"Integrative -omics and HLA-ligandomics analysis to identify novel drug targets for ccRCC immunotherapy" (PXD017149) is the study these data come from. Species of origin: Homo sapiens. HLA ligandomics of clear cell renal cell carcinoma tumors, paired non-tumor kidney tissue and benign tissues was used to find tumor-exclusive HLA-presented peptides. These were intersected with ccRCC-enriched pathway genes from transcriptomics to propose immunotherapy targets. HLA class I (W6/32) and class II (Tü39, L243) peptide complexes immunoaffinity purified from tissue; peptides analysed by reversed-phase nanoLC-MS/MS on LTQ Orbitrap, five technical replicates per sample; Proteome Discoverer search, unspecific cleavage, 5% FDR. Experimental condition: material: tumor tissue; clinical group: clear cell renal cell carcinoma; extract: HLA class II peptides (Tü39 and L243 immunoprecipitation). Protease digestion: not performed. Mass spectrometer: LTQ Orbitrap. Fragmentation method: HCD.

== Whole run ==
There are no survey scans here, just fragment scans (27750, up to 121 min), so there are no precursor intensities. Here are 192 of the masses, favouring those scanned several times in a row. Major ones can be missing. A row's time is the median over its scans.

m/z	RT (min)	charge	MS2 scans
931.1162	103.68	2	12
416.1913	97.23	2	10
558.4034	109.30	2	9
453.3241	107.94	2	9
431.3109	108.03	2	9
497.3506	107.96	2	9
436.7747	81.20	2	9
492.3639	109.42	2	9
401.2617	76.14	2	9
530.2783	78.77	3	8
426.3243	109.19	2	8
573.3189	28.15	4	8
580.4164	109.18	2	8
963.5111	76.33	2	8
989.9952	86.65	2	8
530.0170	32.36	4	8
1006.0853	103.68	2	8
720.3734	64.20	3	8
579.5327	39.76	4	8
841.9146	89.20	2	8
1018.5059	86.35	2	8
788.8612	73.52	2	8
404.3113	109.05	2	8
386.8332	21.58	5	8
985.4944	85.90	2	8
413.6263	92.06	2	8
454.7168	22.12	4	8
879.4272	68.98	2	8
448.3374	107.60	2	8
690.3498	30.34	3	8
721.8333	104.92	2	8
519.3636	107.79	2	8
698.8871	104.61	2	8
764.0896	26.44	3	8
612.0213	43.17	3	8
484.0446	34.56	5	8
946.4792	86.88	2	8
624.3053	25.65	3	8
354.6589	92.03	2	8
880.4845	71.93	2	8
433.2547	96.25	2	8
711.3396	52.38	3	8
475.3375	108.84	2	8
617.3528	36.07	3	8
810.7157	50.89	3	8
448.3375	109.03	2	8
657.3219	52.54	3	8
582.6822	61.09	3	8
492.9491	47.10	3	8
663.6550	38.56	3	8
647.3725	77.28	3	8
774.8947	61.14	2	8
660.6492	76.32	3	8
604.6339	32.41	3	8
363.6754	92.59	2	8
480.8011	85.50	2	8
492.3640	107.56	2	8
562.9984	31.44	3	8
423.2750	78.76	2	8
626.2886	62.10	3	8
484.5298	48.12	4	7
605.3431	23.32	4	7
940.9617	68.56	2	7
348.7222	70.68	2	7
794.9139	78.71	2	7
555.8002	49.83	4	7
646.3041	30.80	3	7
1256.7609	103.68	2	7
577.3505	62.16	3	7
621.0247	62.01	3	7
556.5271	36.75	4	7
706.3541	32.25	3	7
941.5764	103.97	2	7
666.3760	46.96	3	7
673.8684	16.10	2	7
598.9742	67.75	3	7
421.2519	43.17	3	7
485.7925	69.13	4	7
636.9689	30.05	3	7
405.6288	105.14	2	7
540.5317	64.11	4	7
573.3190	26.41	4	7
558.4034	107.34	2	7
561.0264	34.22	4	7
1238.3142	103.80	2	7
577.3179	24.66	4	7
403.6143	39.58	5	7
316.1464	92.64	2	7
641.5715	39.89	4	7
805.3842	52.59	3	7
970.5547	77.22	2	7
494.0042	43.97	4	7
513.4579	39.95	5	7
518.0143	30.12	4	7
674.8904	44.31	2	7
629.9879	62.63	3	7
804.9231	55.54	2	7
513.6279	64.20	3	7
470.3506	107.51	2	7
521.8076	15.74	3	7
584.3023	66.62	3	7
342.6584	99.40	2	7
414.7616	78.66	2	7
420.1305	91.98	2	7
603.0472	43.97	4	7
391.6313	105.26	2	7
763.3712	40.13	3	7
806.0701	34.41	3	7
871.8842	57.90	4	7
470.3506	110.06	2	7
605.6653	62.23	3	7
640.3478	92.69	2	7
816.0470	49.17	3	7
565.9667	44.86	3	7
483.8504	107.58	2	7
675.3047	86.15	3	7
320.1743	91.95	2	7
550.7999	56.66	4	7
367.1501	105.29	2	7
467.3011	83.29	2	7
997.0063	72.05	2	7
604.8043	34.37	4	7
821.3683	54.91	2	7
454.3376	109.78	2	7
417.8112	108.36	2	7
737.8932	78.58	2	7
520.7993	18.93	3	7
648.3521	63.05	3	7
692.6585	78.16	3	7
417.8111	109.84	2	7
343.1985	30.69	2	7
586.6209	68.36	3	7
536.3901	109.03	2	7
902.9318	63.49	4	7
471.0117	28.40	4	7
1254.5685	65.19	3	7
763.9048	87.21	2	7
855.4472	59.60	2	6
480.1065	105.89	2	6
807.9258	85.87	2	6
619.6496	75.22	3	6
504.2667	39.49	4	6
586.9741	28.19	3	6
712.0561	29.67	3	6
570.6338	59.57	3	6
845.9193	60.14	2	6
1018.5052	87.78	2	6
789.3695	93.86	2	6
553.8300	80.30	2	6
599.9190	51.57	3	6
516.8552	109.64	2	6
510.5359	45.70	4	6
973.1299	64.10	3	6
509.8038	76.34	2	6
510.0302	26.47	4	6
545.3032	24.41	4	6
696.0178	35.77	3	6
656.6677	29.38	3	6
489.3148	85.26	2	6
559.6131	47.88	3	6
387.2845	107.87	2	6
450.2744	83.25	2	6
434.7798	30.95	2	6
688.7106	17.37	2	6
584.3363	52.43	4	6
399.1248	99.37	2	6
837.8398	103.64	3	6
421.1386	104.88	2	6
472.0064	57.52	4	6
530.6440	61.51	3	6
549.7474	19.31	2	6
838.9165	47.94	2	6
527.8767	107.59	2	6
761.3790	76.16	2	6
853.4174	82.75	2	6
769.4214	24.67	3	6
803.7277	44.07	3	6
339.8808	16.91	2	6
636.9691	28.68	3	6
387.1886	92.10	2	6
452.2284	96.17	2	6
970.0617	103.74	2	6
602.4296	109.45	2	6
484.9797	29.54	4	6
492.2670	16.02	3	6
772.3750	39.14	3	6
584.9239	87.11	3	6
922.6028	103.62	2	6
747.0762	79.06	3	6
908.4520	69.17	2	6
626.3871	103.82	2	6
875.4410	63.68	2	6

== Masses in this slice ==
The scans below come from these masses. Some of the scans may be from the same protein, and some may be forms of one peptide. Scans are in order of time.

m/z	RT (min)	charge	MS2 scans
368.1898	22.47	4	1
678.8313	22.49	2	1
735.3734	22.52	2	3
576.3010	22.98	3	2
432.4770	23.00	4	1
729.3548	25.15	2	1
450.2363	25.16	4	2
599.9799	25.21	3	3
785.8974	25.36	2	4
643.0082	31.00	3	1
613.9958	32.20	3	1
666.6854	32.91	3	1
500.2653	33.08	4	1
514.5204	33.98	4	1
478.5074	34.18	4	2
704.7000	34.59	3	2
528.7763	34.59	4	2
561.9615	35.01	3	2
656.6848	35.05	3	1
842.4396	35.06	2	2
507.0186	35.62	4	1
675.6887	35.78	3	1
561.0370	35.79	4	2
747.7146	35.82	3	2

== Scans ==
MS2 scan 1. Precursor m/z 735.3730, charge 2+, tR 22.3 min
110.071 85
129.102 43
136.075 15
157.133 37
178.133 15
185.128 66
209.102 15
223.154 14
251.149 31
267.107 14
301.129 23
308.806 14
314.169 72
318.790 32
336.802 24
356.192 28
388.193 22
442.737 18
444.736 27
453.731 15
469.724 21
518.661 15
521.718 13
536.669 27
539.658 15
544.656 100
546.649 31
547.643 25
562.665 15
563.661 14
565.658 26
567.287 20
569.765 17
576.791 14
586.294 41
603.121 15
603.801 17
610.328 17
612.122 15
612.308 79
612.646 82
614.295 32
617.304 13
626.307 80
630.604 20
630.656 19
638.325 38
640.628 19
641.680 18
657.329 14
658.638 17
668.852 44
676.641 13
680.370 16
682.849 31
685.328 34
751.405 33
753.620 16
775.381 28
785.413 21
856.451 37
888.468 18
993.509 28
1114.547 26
Identified fragments:
y3 +HLS: 356.19
y7: 785.41
y8 +A: 856.45
y9 +H: 993.51
b2 +LA: 185.13
b3 +E: 314.17
b5 +YH: 614.30
b6 +A: 685.33
b8^2 +KA: 442.74
b10 +TE: 1114.55
b11^2 +H: 626.31
b12^2 +L: 682.85
b11-H2O^2: 617.30
a2: 157.13
a5: 586.29
immonium H: 110.07
immonium Y: 136.08
Suggested sequence: LAEYHAKATEHLS
Probability correct: 99%
Source protein: Apolipoprotein A-I (APOA1, P02647)

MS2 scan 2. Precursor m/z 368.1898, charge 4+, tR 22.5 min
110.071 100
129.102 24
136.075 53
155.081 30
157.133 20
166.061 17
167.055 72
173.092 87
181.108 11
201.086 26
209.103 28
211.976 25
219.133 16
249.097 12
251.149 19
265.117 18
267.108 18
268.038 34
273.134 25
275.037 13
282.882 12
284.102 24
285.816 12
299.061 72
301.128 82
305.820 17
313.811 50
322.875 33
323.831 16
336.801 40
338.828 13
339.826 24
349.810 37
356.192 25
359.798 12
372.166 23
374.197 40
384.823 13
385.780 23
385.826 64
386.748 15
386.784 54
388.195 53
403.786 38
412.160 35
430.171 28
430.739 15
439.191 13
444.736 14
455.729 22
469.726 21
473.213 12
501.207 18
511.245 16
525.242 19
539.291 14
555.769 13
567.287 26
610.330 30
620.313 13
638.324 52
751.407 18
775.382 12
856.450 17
Identified fragments:
y2 +LS: 219.13
y3 +H: 356.19
y8: 856.45
a2: 157.13
immonium H: 110.07
immonium Y: 136.08
Suggested sequence: LAEYHAKATEHLS
Probability correct: 90%
Source protein: Apolipoprotein A-I (APOA1, P02647)

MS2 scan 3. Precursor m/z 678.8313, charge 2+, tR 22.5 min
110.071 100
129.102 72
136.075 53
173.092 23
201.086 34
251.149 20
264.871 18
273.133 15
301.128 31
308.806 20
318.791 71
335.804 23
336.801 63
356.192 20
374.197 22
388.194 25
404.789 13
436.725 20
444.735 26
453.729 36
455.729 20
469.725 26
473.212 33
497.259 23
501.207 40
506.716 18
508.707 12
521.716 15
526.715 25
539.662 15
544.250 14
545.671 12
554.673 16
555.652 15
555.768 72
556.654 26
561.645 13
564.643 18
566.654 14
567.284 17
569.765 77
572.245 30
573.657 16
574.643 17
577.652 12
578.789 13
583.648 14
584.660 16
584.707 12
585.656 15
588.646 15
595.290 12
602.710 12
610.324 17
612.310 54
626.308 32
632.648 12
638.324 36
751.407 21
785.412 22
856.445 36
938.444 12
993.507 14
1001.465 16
Against scan 1, this peptide measures about 113.08 Da lighter. Recurring here: scan 1's y3, y7, y8 and y9. Moved by the same mass, divided by the ion's charge: scan 1's b3 to 201.09 (b2 here), b5 to 501.21 (b4 here), b6 to 572.25 (b5 here), b10 to 1001.47 (b9 here), b11^2 to 569.77 (b10^2 here).
Identified fragments:
y3 +HLS: 356.19
y7: 785.41
y8 +A: 856.45
y9 +H: 993.51
y9^2: 497.26
y10^2 +Y: 578.79
b2 +AE: 201.09
b4 +YH: 501.21
b5 +A: 572.25
b9: 1001.47
b10^2 +H: 569.77
b11^2 +L: 626.31
a2: 173.09
a4: 473.21
a5: 544.25
immonium H: 110.07
immonium Y: 136.08
Suggested sequence: AEYHAKATEHLS
Probability correct: 99%
Source protein: Apolipoprotein A-I (APOA1, P02647)

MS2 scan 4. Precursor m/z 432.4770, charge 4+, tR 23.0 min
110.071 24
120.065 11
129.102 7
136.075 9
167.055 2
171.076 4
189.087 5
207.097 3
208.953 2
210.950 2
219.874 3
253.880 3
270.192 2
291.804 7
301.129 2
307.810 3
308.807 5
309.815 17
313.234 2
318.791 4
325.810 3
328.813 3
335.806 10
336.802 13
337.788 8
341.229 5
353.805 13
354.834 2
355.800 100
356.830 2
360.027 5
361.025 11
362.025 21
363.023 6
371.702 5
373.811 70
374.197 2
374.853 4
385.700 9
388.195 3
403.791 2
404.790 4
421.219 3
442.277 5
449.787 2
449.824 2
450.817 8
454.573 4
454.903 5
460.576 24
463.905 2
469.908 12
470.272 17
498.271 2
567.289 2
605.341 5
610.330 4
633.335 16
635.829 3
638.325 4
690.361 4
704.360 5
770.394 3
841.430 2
Identified fragments:
y1 +T: 120.07
y2 +S: 207.10
b2 +RL: 270.19
b3 +A: 341.23
b4 +E: 470.27
b5 +Y: 633.34
b6 +H: 770.39
b6^2: 385.70
b7 +A: 841.43
b7^2: 421.22
b11^2: 635.83
b12^2 +H: 704.36
b12^3: 469.91
y2-H2O: 189.09
a3: 313.23
a4: 442.28
a5: 605.34
immonium H: 110.07
immonium Y: 136.08
Suggested sequence: RLAEYHAKATEHLST
Probability correct: 99%
Source protein: Apolipoprotein A-I (APOA1, P02647)

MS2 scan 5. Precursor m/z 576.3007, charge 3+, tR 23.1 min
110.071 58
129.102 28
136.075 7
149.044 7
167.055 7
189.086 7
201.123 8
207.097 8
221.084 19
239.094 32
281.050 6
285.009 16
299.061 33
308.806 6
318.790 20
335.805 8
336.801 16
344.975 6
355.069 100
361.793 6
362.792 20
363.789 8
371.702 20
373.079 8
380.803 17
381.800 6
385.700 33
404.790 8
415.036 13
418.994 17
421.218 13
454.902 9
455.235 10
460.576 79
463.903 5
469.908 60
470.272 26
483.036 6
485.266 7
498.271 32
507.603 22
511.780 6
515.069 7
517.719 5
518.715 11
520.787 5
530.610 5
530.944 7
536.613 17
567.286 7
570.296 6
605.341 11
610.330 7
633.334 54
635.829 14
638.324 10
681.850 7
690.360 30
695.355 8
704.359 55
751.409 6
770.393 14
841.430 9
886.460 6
Same neutral mass as scan 4, at another charge and at about the same time. Shared peaks include that scan's b5, b6, b6^2, b7, b7^2, b11^2, b12^2 and y2.
Identified fragments:
y2 +ST: 207.10
y8: 886.46
b4: 470.27
b5 +Y: 633.33
b6 +H: 770.39
b6^2: 385.70
b7 +A: 841.43
b7^2: 421.22
b8^2 +K: 485.27
b9^2 +A: 520.79
b11^2 +TE: 635.83
b12^2 +H: 704.36
y2-H2O: 189.09
b9-H2O^2: 511.78
b12-H2O^2: 695.36
a5: 605.34
precursor-H2O^3: 570.30
immonium H: 110.07
immonium Y: 136.08
Suggested sequence: RLAEYHAKATEHLST
Probability correct: 99%
Source protein: Apolipoprotein A-I (APOA1, P02647)

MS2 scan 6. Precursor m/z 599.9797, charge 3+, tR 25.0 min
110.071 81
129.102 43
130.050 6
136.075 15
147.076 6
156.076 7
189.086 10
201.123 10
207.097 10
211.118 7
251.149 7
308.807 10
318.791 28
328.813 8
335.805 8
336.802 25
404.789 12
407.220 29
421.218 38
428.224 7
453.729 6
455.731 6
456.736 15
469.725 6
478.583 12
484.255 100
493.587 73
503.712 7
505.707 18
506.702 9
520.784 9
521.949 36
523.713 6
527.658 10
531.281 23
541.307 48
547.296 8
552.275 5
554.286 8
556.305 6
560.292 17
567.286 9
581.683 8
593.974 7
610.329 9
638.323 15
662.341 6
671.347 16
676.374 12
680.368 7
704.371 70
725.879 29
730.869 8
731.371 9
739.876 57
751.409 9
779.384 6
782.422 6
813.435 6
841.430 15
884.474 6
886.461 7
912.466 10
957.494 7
Relative to scan 5, this peptide measures about 71.04 Da heavier. Shared peaks include scan 5's y2 and y8. Shifted by that mass, divided by the ion's charge: that scan's b4 to 541.31 (b5 here), b5 to 704.37 (b6 here), b6 to 841.43 (b7 here), b6^2 to 421.22 (b7^2 here), b7 to 912.47 (b8 here).
Identified fragments:
y2 +ST: 207.10
y8: 886.46
y9 +A: 957.49
b5: 541.31
b6 +Y: 704.37
b7 +H: 841.43
b7^2: 421.22
b8 +A: 912.47
b8^2: 456.74
b9^2 +K: 520.78
b10^2 +A: 556.31
b12^2 +TE: 671.35
b13^2 +H: 739.88
y2-H2O: 189.09
b2-NH3: 211.12
b10-H2O^2: 547.30
b12-H2O^2: 662.34
b13-H2O^2: 730.87
a6: 676.37
a7: 813.44
a8: 884.47
precursor-H2O^3: 593.97
int(LS): 201.12
int(HL): 251.15
immonium H: 110.07
immonium Y: 136.08
b13-H2O^2 iso1: 731.37
Suggested sequence: ARLAEYHAKATEHLST
Probability correct: 99%
Source protein: Apolipoprotein A-I (APOA1, P02647)

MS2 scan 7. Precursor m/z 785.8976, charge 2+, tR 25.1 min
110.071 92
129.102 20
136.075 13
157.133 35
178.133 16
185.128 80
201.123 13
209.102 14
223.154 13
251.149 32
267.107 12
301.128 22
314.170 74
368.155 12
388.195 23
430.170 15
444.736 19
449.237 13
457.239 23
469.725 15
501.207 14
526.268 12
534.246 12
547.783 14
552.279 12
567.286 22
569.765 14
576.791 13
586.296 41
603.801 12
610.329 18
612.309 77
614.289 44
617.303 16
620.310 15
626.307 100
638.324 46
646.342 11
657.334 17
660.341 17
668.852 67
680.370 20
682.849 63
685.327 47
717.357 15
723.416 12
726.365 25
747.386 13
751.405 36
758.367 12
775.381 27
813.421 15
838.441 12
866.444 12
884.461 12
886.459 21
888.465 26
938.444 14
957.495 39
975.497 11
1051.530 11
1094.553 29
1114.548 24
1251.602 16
Relative to scan 1, the neutral mass is about 101.05 Da heavier. Shared peaks include scan 1's b2, b3, b5, b6, b10, b11^2 and b12^2. Shifted by that mass: that scan's y3 to 457.24 (y4 here), y7 to 886.46 (y8 here), y8 to 957.50 (y9 here), y9 to 1094.55 (y10 here).
Identified fragments:
y4: 457.24
y7 +ATE: 758.37
y8 +K: 886.46
y9 +A: 957.50
y10 +H: 1094.55
y10^2: 547.78
b2 +LA: 185.13
b3 +E: 314.17
b5 +YH: 614.29
b6 +A: 685.33
b7 +K: 813.42
b8 +A: 884.46
b10 +TE: 1114.55
b11 +H: 1251.60
b11^2: 626.31
b12^2 +L: 682.85
b13^2 +S: 726.37
y11-H2O^2: 620.31
b8-H2O: 866.44
b11-H2O^2: 617.30
b13-H2O^2: 717.36
a2: 157.13
a5: 586.30
a6: 657.33
int(LS): 201.12
int(HA): 209.10
int(HL-CO): 223.15
int(HL): 251.15
int(EH): 267.11
int(YH): 301.13
int(TEH): 368.16
int(EYH): 430.17
int(AEYH): 501.21
immonium H: 110.07
immonium Y: 136.08
Suggested sequence: LAEYHAKATEHLST
Probability correct: 99%
Source protein: Apolipoprotein A-I (APOA1, P02647)

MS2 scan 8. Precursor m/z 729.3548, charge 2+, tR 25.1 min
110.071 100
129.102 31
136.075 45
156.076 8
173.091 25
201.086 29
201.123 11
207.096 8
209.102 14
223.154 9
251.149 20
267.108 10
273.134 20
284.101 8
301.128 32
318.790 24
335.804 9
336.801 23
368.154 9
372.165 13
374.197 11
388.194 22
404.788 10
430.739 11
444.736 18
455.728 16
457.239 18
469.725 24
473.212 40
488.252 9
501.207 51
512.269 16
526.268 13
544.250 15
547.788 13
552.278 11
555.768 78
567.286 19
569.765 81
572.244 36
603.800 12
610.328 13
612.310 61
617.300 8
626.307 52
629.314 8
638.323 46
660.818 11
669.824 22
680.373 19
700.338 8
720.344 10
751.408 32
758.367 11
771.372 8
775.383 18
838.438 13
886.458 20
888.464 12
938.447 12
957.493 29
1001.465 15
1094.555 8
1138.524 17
Compared with scan 3, this peptide measures about 101.05 Da heavier. Recurring here: scan 3's b2, b4, b5, b9, b10^2 and b11^2. Moved by the same mass, divided by the ion's charge: scan 3's y3 to 457.24 (y4 here), y7 to 886.46 (y8 here), y8 to 957.49 (y9 here), y9 to 1094.56 (y10 here), y10^2 to 629.31 (y11^2 here).
Identified fragments:
y2 +ST: 207.10
y4 +HL: 457.24
y7 +ATE: 758.37
y8 +K: 886.46
y9 +A: 957.49
y10 +H: 1094.56
y11^2 +Y: 629.31
b2 +AE: 201.09
b4 +YH: 501.21
b5 +A: 572.24
b6 +K: 700.34
b7 +A: 771.37
b9 +TE: 1001.47
b10 +H: 1138.52
b10^2: 569.77
b11^2 +L: 626.31
b12^2 +S: 669.82
b11-H2O^2: 617.30
b12-H2O^2: 660.82
a2: 173.09
a4: 473.21
a5: 544.25
precursor-H2O^2: 720.34
int(LS): 201.12
int(HA): 209.10
int(HL-CO): 223.15
int(HL): 251.15
int(EH): 267.11
int(YH-CO): 273.13
int(YH): 301.13
int(TEH): 368.15
int(YHA): 372.17
immonium H: 110.07
immonium Y: 136.08
Suggested sequence: AEYHAKATEHLST
Probability correct: 99%
Source protein: Apolipoprotein A-I (APOA1, P02647)

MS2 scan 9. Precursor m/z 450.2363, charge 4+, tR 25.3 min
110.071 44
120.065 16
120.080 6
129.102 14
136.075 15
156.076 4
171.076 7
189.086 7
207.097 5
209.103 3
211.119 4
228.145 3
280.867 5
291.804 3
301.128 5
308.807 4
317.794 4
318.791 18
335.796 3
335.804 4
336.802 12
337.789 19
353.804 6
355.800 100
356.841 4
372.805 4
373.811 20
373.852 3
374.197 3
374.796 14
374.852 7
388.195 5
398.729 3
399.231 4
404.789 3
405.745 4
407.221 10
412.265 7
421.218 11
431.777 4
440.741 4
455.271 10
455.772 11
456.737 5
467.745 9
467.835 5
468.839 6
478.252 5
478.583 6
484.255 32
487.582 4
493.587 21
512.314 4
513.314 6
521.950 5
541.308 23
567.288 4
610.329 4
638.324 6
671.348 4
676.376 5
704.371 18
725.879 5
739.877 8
The same neutral mass as scan 6, in a different charge state and at about the same time. The peaks in common include that scan's b5, b6, b7^2, b8^2, b12^2, b13^2 and y2.
Identified fragments:
y1 +T: 120.07
y2 +S: 207.10
b2 +AR: 228.15
b4 +LA: 412.27
b5 +E: 541.31
b6 +Y: 704.37
b7^2 +H: 421.22
b8^2 +A: 456.74
b12^2: 671.35
b13^2 +H: 739.88
b13^3: 493.59
y2-H2O: 189.09
b2-NH3: 211.12
a5: 513.31
a6: 676.38
immonium H: 110.07
immonium Y: 136.08
Suggested sequence: ARLAEYHAKATEHLST
Probability correct: 99%
Source protein: Apolipoprotein A-I (APOA1, P02647)

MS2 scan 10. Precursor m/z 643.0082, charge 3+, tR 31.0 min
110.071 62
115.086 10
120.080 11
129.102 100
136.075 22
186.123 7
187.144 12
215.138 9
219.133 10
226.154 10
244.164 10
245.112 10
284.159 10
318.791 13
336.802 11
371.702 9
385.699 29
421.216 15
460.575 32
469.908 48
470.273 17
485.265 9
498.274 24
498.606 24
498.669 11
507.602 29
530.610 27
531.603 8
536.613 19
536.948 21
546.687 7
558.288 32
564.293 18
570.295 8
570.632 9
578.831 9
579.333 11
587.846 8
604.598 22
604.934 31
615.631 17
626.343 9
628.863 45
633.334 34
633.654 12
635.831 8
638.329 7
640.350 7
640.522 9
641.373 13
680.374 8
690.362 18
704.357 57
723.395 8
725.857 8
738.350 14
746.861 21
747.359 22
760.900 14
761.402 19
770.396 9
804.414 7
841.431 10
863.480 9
Relative to scan 5, this peptide measures about 200.12 Da heavier. The peaks in common include that scan's b5, b6, b6^2, b7, b7^2, b8^2, b11^2 and b12^2.
Identified fragments:
y2 +LS: 219.13
b4: 470.27
b5 +Y: 633.33
b6 +H: 770.40
b6^2: 385.70
b7 +A: 841.43
b7^2: 421.22
b8^2 +K: 485.27
b11^2 +ATE: 635.83
b12^2 +H: 704.36
b13^2 +L: 760.90
b14^2 +S: 804.41
immonium H: 110.07
immonium Y: 136.08
b13^2 iso1: 761.40
Suggested sequence: RLAEYHAKATEHLSTLS
Probability correct: 99%
Source protein: Apolipoprotein A-I (APOA1, P02647)

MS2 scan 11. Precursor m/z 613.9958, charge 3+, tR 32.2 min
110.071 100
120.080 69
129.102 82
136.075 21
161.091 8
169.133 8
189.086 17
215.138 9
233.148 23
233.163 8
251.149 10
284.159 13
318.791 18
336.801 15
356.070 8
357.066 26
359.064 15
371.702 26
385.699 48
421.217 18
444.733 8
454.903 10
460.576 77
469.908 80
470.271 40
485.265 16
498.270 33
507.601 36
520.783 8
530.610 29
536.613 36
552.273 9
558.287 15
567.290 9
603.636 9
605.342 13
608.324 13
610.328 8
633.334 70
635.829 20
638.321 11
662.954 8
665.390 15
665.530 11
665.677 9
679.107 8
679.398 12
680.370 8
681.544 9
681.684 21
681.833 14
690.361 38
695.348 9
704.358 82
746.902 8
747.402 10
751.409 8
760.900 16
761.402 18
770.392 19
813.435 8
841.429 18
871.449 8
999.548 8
Relative to scan 10, this peptide measures about 87.04 Da lighter. Recurring here: scan 10's b6, b6^2, b7, b7^2, b8^2, b11^2, b12^2 and b13^2.
Identified fragments:
y2 +TL: 233.15
y8: 871.45
y9 +K: 999.55
b4: 470.27
b5 +Y: 633.33
b6 +H: 770.39
b6^2: 385.70
b7 +A: 841.43
b7^2: 421.22
b8^2 +K: 485.27
b9^2 +A: 520.78
b11^2 +TE: 635.83
b12^2 +H: 704.36
b13^2 +L: 760.90
y2-H2O: 215.14
b12-H2O^2: 695.35
a5: 605.34
a7: 813.44
precursor-NH3^3: 608.32
immonium H: 110.07
immonium Y: 136.08
b13^2 iso1: 761.40
Suggested sequence: RLAEYHAKATEHLSTL
Probability correct: 99%
Source protein: Apolipoprotein A-I (APOA1, P02647)

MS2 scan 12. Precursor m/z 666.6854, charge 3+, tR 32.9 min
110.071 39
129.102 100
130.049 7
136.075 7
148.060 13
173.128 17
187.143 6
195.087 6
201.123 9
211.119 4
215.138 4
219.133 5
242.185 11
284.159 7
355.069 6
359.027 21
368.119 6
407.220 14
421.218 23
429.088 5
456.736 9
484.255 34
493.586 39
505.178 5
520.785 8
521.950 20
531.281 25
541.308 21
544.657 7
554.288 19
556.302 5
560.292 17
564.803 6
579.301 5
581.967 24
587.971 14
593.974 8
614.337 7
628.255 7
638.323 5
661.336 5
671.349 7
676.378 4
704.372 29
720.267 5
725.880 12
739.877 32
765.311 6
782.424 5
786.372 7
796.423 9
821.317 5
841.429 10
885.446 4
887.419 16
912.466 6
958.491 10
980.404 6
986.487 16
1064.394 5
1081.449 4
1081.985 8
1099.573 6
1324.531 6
Compared with scan 10, the neutral mass is about 71.03 Da heavier. The peaks in common include that scan's y2. Moved by the same mass, divided by the ion's charge: scan 10's b4 to 541.31 (b5 here), b5 to 704.37 (b6 here), b6 to 841.43 (b7 here), b6^2 to 421.22 (b7^2 here), b7 to 912.47 (b8 here).
Identified fragments:
y2 +LS: 219.13
y9: 958.49
b5: 541.31
b6 +Y: 704.37
b7 +H: 841.43
b7^2: 421.22
b8 +A: 912.47
b8^2: 456.74
b9^2 +K: 520.79
b10^2 +A: 556.30
b12^2 +TE: 671.35
b13^2 +H: 739.88
b14^2 +L: 796.42
y2-H2O: 201.12
b2-NH3: 211.12
a6: 676.38
immonium H: 110.07
immonium Y: 136.08
Suggested sequence: ARLAEYHAKATEHLSTLS
Probability correct: 99%
Source protein: Apolipoprotein A-I (APOA1, P02647)
Looks chimeric with: IKTVETRDGQVINETSQHHDDLE (4+), giving y1 148.06, b2 242.19, y5 628.26, y6 765.31, y8 980.40, y9 1081.45, y11 1324.53

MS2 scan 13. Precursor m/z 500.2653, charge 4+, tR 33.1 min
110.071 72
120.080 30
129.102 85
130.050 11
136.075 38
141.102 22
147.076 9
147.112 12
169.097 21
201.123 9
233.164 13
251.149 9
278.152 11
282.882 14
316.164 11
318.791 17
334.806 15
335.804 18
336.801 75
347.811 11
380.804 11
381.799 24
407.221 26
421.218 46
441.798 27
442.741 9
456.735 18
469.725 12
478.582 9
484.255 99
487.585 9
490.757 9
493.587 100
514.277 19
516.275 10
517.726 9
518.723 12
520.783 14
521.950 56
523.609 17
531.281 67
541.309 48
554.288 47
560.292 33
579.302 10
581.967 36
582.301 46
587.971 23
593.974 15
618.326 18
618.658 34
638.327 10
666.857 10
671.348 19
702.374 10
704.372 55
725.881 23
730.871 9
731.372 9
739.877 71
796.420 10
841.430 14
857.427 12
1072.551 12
Same neutral mass as scan 12, at another charge and at about the same time. The peaks in common include that scan's b6, b7, b7^2, b8^2, b9^2, b12^2, b13^2 and b14^2.
Identified fragments:
b5: 541.31
b6 +Y: 704.37
b7 +H: 841.43
b7^2: 421.22
b8^2 +A: 456.74
b9^2 +K: 520.78
b12^2 +ATE: 671.35
b13^2 +H: 739.88
b13^3: 493.59
b14^2 +L: 796.42
b14^3: 531.28
b15^3 +S: 560.29
b16^3 +T: 593.97
y2-H2O: 201.12
b13-H2O^2: 730.87
int(HL): 251.15
immonium H: 110.07
immonium Y: 136.08
b13-H2O^2 iso1: 731.37
Suggested sequence: ARLAEYHAKATEHLSTLS
Probability correct: 99%
Source protein: Apolipoprotein A-I (APOA1, P02647)

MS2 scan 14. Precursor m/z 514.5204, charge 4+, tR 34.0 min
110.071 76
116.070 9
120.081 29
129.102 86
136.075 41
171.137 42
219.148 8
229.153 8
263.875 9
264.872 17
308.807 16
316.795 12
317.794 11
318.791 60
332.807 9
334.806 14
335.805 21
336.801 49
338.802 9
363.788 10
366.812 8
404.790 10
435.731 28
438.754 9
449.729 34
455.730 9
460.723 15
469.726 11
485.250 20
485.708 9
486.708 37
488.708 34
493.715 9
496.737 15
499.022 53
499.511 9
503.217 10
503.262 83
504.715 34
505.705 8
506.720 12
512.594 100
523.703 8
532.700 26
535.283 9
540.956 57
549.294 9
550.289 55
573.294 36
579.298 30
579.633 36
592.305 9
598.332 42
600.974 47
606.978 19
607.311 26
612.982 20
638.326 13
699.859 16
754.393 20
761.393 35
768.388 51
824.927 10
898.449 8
Compared with scan 12, this peptide measures about 57.02 Da heavier. Shifted by that mass, divided by the ion's charge: that scan's b5 to 598.33 (b6 here), b6 to 761.39 (b7 here), b7 to 898.45 (b8 here), b7^2 to 449.73 (b8^2 here), b8^2 to 485.25 (b9^2 here).
Identified fragments:
b6: 598.33
b7 +Y: 761.39
b8 +H: 898.45
b8^2: 449.73
b9^2 +A: 485.25
b10^2 +K: 549.29
b13^2 +ATE: 699.86
b14^2 +H: 768.39
b14^3: 512.59
b15^2 +L: 824.93
b15^3: 550.29
b16^3 +S: 579.30
b17^3 +T: 612.98
y10-NH3^2: 535.28
immonium H: 110.07
immonium Y: 136.08
b16^3 iso1: 579.63
Suggested sequence: GARLAEYHAKATEHLSTLS
Probability correct: 99%
Source protein: Apolipoprotein A-I (APOA1, P02647)

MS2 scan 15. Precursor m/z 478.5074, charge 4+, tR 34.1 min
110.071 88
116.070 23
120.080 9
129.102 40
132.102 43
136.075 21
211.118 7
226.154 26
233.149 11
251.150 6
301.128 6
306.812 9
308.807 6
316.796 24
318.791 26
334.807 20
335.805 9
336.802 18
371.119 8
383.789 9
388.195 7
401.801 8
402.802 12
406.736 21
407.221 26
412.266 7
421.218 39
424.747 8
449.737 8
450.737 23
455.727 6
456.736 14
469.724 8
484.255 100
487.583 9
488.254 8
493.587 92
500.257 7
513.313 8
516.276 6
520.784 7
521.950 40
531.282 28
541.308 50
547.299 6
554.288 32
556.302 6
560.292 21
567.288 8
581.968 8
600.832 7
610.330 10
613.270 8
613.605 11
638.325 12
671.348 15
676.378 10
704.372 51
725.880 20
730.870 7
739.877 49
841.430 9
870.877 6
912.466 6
Relative to scan 11, the neutral mass is about 71.03 Da heavier. Shared peaks include that scan's y2. Shifted by that mass, divided by the ion's charge: that scan's b4 to 541.31 (b5 here), b5 to 704.37 (b6 here), b6 to 841.43 (b7 here), b6^2 to 421.22 (b7^2 here), b7 to 912.47 (b8 here).
Identified fragments:
y1 +L: 132.10
y2 +T: 233.15
b4: 412.27
b5 +E: 541.31
b6 +Y: 704.37
b7 +H: 841.43
b7^2: 421.22
b8 +A: 912.47
b8^2: 456.74
b9^2 +K: 520.78
b10^2 +A: 556.30
b12^2 +TE: 671.35
b13^2 +H: 739.88
b13^3: 493.59
b14^3 +L: 531.28
b15^3 +S: 560.29
b2-NH3: 211.12
b10-H2O^2: 547.30
b13-H2O^2: 730.87
a5: 513.31
a6: 676.38
int(HL): 251.15
int(YH): 301.13
int(YHAK): 500.26
immonium H: 110.07
immonium Y: 136.08
Suggested sequence: ARLAEYHAKATEHLSTL
Probability correct: 99%
Source protein: Apolipoprotein A-I (APOA1, P02647)

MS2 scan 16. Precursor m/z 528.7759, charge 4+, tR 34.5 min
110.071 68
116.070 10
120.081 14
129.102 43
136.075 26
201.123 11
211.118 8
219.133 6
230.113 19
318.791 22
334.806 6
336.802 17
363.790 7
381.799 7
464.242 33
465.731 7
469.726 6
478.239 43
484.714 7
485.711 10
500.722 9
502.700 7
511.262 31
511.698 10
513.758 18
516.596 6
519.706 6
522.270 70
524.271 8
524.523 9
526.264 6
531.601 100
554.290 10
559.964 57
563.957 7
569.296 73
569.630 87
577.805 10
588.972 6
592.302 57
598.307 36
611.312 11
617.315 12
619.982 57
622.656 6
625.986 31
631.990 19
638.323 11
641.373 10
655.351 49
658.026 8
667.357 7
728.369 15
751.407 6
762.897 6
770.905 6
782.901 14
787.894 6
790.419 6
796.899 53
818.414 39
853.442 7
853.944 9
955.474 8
Against scan 14, this peptide measures about 57.02 Da heavier. Moved by the same mass, divided by the ion's charge: scan 14's b6 to 655.35 (b7 here), b7 to 818.41 (b8 here), b8 to 955.47 (b9 here), b8^2 to 478.24 (b9^2 here), b9^2 to 513.76 (b10^2 here).
Identified fragments:
y2 +LS: 219.13
b7: 655.35
b8 +Y: 818.41
b9 +H: 955.47
b9^2: 478.24
b10^2 +A: 513.76
b11^2 +K: 577.81
b14^2 +ATE: 728.37
b15^2 +H: 796.90
b15^3: 531.60
b16^2 +L: 853.44
b16^3: 569.30
b17^3 +S: 598.31
b18^3 +T: 631.99
y2-H2O: 201.12
b7-NH3: 638.32
b9-NH3^2: 469.73
b15-H2O^2: 787.89
a8: 790.42
precursor-H2O^4: 524.27
precursor-NH3^4: 524.52
immonium H: 110.07
immonium Y: 136.08
b16^3 iso1: 569.63
b16^2 iso1: 853.94
Suggested sequence: GGARLAEYHAKATEHLSTLS
Probability correct: 99%
Source protein: Apolipoprotein A-I (APOA1, P02647)

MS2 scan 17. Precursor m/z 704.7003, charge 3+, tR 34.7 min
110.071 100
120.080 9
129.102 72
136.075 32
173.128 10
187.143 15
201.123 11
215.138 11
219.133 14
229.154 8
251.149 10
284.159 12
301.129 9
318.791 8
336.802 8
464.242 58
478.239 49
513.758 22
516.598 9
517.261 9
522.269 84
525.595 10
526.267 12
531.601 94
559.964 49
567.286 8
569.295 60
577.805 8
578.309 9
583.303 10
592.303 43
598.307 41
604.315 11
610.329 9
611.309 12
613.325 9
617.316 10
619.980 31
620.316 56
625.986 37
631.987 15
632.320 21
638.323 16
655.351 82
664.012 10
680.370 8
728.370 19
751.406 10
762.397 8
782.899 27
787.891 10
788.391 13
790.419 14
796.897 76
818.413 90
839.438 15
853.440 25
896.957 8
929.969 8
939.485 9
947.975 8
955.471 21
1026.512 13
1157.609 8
The same neutral mass as scan 16, at another charge and at about the same time. Shared peaks include that scan's b9, b9^2, b10^2, b11^2, b14^2, b15^2, b16^2 and y2.
Identified fragments:
y2 +LS: 219.13
y11: 1157.61
b7: 655.35
b8 +Y: 818.41
b9 +H: 955.47
b9^2: 478.24
b10 +A: 1026.51
b10^2: 513.76
b11^2 +K: 577.81
b12^2 +A: 613.33
b14^2 +TE: 728.37
b15^2 +H: 796.90
b16^2 +L: 853.44
b17^2 +S: 896.96
y2-H2O: 201.12
b7-NH3: 638.32
b11-NH3^2: 569.30
b12-H2O^2: 604.32
b15-H2O^2: 787.89
b15-NH3^2: 788.39
a8: 790.42
int(TL-CO): 187.14
int(TL): 215.14
int(HL): 251.15
int(YH): 301.13
immonium H: 110.07
immonium Y: 136.08
b11^2 iso1: 578.31
Suggested sequence: GGARLAEYHAKATEHLSTLS
Probability correct: 99%
Source protein: Apolipoprotein A-I (APOA1, P02647)

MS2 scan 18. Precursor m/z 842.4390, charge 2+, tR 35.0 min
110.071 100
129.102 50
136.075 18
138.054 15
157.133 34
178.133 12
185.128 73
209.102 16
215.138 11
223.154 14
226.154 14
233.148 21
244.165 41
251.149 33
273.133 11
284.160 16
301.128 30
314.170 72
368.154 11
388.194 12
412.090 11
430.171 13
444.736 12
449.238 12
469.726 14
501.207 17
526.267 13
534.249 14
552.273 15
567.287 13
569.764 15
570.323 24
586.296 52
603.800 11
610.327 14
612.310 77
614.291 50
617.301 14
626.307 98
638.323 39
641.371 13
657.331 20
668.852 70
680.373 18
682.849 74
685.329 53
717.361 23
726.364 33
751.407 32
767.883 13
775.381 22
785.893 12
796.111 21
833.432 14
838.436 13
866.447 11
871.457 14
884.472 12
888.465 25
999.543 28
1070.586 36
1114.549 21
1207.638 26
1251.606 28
Against scan 7, this peptide measures about 113.08 Da heavier. Shared peaks include scan 7's b3, b5, b6, b10, b11, b11^2, b12^2 and b13^2. Shifted by that mass: that scan's y4 to 570.32 (y5 here), y7 to 871.46 (y8 here), y8 to 999.54 (y9 here), y9 to 1070.59 (y10 here), y10 to 1207.64 (y11 here).
Identified fragments:
y2 +TL: 233.15
y5 +HLS: 570.32
y8 +ATE: 871.46
y9 +K: 999.54
y10 +A: 1070.59
y11 +H: 1207.64
y14^2 +AEY: 785.89
b2 +LA: 185.13
b3 +E: 314.17
b5 +YH: 614.29
b6 +A: 685.33
b10: 1114.55
b11 +H: 1251.61
b11^2: 626.31
b12^2 +L: 682.85
b13^2 +S: 726.36
y2-H2O: 215.14
b8-H2O: 866.45
b11-H2O^2: 617.30
b13-H2O^2: 717.36
b14-H2O^2: 767.88
a2: 157.13
a5: 586.30
a6: 657.33
precursor-H2O^2: 833.43
int(HA): 209.10
int(HL-CO): 223.15
int(HL): 251.15
int(YH-CO): 273.13
int(YH): 301.13
int(TEH): 368.15
int(EYH): 430.17
int(AEYH): 501.21
immonium H: 110.07
immonium Y: 136.08
Suggested sequence: LAEYHAKATEHLSTL
Probability correct: 99%
Source protein: Apolipoprotein A-I (APOA1, P02647)

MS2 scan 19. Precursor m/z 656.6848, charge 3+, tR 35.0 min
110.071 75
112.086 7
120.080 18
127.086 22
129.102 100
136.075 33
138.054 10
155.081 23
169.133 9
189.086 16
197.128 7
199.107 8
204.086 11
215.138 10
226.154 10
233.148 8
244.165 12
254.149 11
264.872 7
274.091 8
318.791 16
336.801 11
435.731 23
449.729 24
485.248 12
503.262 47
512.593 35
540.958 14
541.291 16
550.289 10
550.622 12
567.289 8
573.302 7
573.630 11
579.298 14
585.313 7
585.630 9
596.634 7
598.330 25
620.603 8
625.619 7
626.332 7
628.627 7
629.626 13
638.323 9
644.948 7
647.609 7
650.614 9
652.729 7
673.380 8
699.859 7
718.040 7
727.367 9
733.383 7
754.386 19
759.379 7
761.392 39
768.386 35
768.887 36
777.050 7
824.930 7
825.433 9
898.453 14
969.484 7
Relative to scan 15, the neutral mass is about 57.03 Da heavier. The peaks in common include that scan's y2. Moved by the same mass, divided by the ion's charge: that scan's b5 to 598.33 (b6 here), b6 to 761.39 (b7 here), b7 to 898.45 (b8 here), b7^2 to 449.73 (b8^2 here), b8 to 969.48 (b9 here).
Identified fragments:
y2 +TL: 233.15
b6: 598.33
b7 +Y: 761.39
b8 +H: 898.45
b8^2: 449.73
b9 +A: 969.48
b9^2: 485.25
b13^2: 699.86
b14^2 +H: 768.39
b15^2 +L: 824.93
y2-H2O: 215.14
b12-H2O^2: 626.33
b14-H2O^2: 759.38
immonium H: 110.07
immonium R-NH3: 112.09
immonium Y: 136.08
b14^2 iso1: 768.89
b15^2 iso1: 825.43
Suggested sequence: GARLAEYHAKATEHLSTL
Probability correct: 90%
Source protein: Apolipoprotein A-I (APOA1, P02647)

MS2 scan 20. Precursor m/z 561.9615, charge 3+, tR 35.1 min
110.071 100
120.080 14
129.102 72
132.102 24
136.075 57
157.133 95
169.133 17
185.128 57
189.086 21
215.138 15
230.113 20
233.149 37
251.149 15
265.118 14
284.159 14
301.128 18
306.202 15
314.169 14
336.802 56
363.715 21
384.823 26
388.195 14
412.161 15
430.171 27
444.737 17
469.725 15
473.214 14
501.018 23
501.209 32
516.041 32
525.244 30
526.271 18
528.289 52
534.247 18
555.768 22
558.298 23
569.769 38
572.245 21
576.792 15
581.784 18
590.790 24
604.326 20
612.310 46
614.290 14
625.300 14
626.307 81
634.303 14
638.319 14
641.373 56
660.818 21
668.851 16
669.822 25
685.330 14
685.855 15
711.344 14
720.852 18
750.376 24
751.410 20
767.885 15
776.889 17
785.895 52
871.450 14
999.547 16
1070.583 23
Same neutral mass as scan 18, at another charge and at about the same time. The peaks in common include that scan's b5, b6, b11^2, y2, y8, y9, y10 and y14^2.
Identified fragments:
y1 +L: 132.10
y2 +T: 233.15
y8: 871.45
y9 +K: 999.55
y10 +A: 1070.58
y11^2 +H: 604.33
y12^2 +Y: 685.86
y13^2 +E: 750.38
y14^2 +A: 785.90
b2 +LA: 185.13
b3 +E: 314.17
b5 +YH: 614.29
b6 +A: 685.33
b11^2: 626.31
b14^2 +LST: 776.89
y2-H2O: 215.14
b14-H2O^2: 767.89
a2: 157.13
int(ST): 189.09
int(HL): 251.15
int(YH): 301.13
int(EYH-H2O): 412.16
int(EYH): 430.17
int(AEYH): 501.21
immonium H: 110.07
immonium Y: 136.08
Suggested sequence: LAEYHAKATEHLSTL
Probability correct: 99%
Source protein: Apolipoprotein A-I (APOA1, P02647)

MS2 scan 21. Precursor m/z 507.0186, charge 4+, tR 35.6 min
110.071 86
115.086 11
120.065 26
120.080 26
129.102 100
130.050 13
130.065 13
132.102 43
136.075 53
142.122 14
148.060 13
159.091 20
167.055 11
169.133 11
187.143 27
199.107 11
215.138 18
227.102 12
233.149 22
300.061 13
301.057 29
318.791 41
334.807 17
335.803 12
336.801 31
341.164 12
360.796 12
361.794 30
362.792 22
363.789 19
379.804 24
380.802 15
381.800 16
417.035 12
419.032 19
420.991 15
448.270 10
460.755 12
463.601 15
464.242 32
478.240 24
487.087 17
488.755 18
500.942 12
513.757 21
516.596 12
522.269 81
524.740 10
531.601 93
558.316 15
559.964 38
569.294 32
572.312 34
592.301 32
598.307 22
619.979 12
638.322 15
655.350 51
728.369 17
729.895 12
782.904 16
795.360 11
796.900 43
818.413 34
Against scan 19, this peptide measures about 57.01 Da heavier. Shared peaks include scan 19's y2. Shifted by that mass, divided by the ion's charge: scan 19's b6 to 655.35 (b7 here), b7 to 818.41 (b8 here), b8^2 to 478.24 (b9^2 here), b9^2 to 513.76 (b10^2 here), b13^2 to 728.37 (b14^2 here).
Identified fragments:
y1 +L: 132.10
y2 +T: 233.15
b7: 655.35
b8 +Y: 818.41
b9^2 +H: 478.24
b10^2 +A: 513.76
b14^2: 728.37
b15^2 +H: 796.90
b15^3: 531.60
b16^3 +L: 569.29
b17^3 +S: 598.31
y2-H2O: 215.14
b7-NH3: 638.32
immonium H: 110.07
immonium Y: 136.08
Suggested sequence: GGARLAEYHAKATEHLSTL
Probability correct: 99%
Source protein: Apolipoprotein A-I (APOA1, P02647)

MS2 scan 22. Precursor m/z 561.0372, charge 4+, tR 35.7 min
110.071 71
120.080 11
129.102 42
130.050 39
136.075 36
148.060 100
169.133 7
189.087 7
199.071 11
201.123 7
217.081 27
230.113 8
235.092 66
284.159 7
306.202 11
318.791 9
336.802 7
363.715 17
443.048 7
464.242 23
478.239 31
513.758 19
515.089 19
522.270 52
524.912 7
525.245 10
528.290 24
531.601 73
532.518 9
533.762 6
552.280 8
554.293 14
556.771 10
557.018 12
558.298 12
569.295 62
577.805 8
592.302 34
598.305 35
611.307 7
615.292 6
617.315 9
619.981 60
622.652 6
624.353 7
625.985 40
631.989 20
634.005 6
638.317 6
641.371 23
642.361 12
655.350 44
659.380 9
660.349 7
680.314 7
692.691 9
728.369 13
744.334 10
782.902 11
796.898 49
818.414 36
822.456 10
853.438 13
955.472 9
Against scan 17, this peptide measures about 129.04 Da heavier. The peaks in common include scan 17's b8, b9, b9^2, b10^2, b11^2, b14^2, b15^2 and b16^2.
Identified fragments:
y1 +E: 148.06
y2 +S: 235.09
b7: 655.35
b8 +Y: 818.41
b9 +H: 955.47
b9^2: 478.24
b10^2 +A: 513.76
b11^2 +K: 577.81
b14^2 +ATE: 728.37
b15^2 +H: 796.90
b15^3: 531.60
b16^2 +L: 853.44
b16^3: 569.30
b17^3 +S: 598.31
b18^3 +T: 631.99
y1-H2O: 130.05
y2-H2O: 217.08
int(ST): 189.09
int(LS): 201.12
immonium H: 110.07
immonium Y: 136.08
Suggested sequence: GGARLAEYHAKATEHLSTLSE
Probability correct: 99%
Source protein: Apolipoprotein A-I (APOA1, P02647)

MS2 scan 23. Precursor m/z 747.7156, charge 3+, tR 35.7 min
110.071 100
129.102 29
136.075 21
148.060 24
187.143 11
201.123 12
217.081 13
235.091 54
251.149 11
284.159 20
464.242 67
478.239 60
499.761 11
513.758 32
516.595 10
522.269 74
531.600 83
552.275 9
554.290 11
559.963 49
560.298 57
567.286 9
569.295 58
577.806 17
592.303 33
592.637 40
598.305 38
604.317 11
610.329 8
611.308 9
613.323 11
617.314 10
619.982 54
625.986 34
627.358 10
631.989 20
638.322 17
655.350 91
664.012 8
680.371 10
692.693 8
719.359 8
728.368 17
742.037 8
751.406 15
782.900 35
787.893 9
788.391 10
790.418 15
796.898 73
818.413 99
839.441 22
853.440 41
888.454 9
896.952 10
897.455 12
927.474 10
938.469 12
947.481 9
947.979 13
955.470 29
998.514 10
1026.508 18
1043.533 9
The same neutral mass as scan 22, at another charge and at about the same time. Recurring here: scan 22's b9^2, b10^2, b11^2, b14^2, b15^2, b16^2, y1 and y2.
Identified fragments:
y1 +E: 148.06
y2 +S: 235.09
b7: 655.35
b8 +Y: 818.41
b9 +H: 955.47
b9^2: 478.24
b10 +A: 1026.51
b10^2: 513.76
b11^2 +K: 577.81
b12^2 +A: 613.32
b14^2 +TE: 728.37
b15^2 +H: 796.90
b16^2 +L: 853.44
b17^2 +S: 896.95
b18^2 +T: 947.48
y2-H2O: 217.08
b7-NH3: 638.32
b11-NH3^2: 569.30
b12-H2O^2: 604.32
b14-H2O^2: 719.36
b15-H2O^2: 787.89
b15-NH3^2: 788.39
b18-H2O^2: 938.47
a7: 627.36
a8: 790.42
a9: 927.47
a10: 998.51
precursor-NH3^3: 742.04
int(LS): 201.12
int(HL): 251.15
immonium H: 110.07
immonium Y: 136.08
b17^2 iso1: 897.46
b18^2 iso1: 947.98
Suggested sequence: GGARLAEYHAKATEHLSTLSE
Probability correct: 99%
Source protein: Apolipoprotein A-I (APOA1, P02647)

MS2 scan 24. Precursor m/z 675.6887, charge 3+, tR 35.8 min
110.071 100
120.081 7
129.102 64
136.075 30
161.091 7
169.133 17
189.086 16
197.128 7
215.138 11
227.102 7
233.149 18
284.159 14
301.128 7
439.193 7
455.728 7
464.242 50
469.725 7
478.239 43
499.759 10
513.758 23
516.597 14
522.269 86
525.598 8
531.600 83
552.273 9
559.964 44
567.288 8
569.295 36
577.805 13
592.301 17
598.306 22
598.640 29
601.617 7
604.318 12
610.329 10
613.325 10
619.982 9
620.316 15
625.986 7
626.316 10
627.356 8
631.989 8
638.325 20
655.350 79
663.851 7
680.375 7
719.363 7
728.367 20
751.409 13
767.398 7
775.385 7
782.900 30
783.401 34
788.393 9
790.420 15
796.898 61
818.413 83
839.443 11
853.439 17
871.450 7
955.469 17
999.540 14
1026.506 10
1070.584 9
The same neutral mass as scan 21, at another charge and at about the same time. The peaks in common include scan 21's b7, b8, b9^2, b10^2, b14^2, b15^2 and y2.
Identified fragments:
y2 +TL: 233.15
y8: 871.45
y9 +K: 999.54
y10 +A: 1070.58
y11^2 +H: 604.32
b7: 655.35
b8 +Y: 818.41
b9 +H: 955.47
b9^2: 478.24
b10 +A: 1026.51
b10^2: 513.76
b11^2 +K: 577.81
b12^2 +A: 613.33
b13^2 +T: 663.85
b14^2 +E: 728.37
b15^2 +H: 796.90
b16^2 +L: 853.44
y2-H2O: 215.14
b7-NH3: 638.33
b9-NH3^2: 469.73
b11-NH3^2: 569.30
b14-H2O^2: 719.36
a7: 627.36
a8: 790.42
int(ST-CO): 161.09
int(ST): 189.09
int(YH): 301.13
int(ATEH): 439.19
immonium H: 110.07
immonium Y: 136.08
Suggested sequence: GGARLAEYHAKATEHLSTL
Probability correct: 99%
Source protein: Apolipoprotein A-I (APOA1, P02647)

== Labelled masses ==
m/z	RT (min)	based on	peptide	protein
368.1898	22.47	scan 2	LAEYHAKATEHLS	APOA1
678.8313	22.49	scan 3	AEYHAKATEHLS	APOA1
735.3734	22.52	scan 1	LAEYHAKATEHLS	APOA1
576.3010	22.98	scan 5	RLAEYHAKATEHLST	APOA1
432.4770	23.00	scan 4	RLAEYHAKATEHLST	APOA1
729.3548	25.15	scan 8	AEYHAKATEHLST	APOA1
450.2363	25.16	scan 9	ARLAEYHAKATEHLST	APOA1
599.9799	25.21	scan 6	ARLAEYHAKATEHLST	APOA1
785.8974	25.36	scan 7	LAEYHAKATEHLST	APOA1
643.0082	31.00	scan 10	RLAEYHAKATEHLSTLS	APOA1
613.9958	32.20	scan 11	RLAEYHAKATEHLSTL	APOA1
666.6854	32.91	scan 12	ARLAEYHAKATEHLSTLS	APOA1
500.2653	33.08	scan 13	ARLAEYHAKATEHLSTLS	APOA1
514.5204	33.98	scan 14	GARLAEYHAKATEHLSTLS	APOA1
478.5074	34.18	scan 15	ARLAEYHAKATEHLSTL	APOA1
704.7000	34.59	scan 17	GGARLAEYHAKATEHLSTLS	APOA1
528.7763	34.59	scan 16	GGARLAEYHAKATEHLSTLS	APOA1
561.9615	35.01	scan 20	LAEYHAKATEHLSTL	APOA1
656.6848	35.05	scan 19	GARLAEYHAKATEHLSTL	APOA1
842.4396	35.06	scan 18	LAEYHAKATEHLSTL	APOA1
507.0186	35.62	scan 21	GGARLAEYHAKATEHLSTL	APOA1
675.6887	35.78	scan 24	GGARLAEYHAKATEHLSTL	APOA1
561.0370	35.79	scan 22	GGARLAEYHAKATEHLSTLSE	APOA1
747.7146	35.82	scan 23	GGARLAEYHAKATEHLSTLSE	APOA1

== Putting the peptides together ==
- Scans 1, 2, 3, 4, 5, 6, 7, 8, 9, 10, 11, 12, 13, 14, 15, 16, 17, 18, 19, 20, 21, 22, 23 and 24: 16 peptides of Apolipoprotein A-I (APOA1, P02647). These scans cover residues 209-229 of its 267 residues.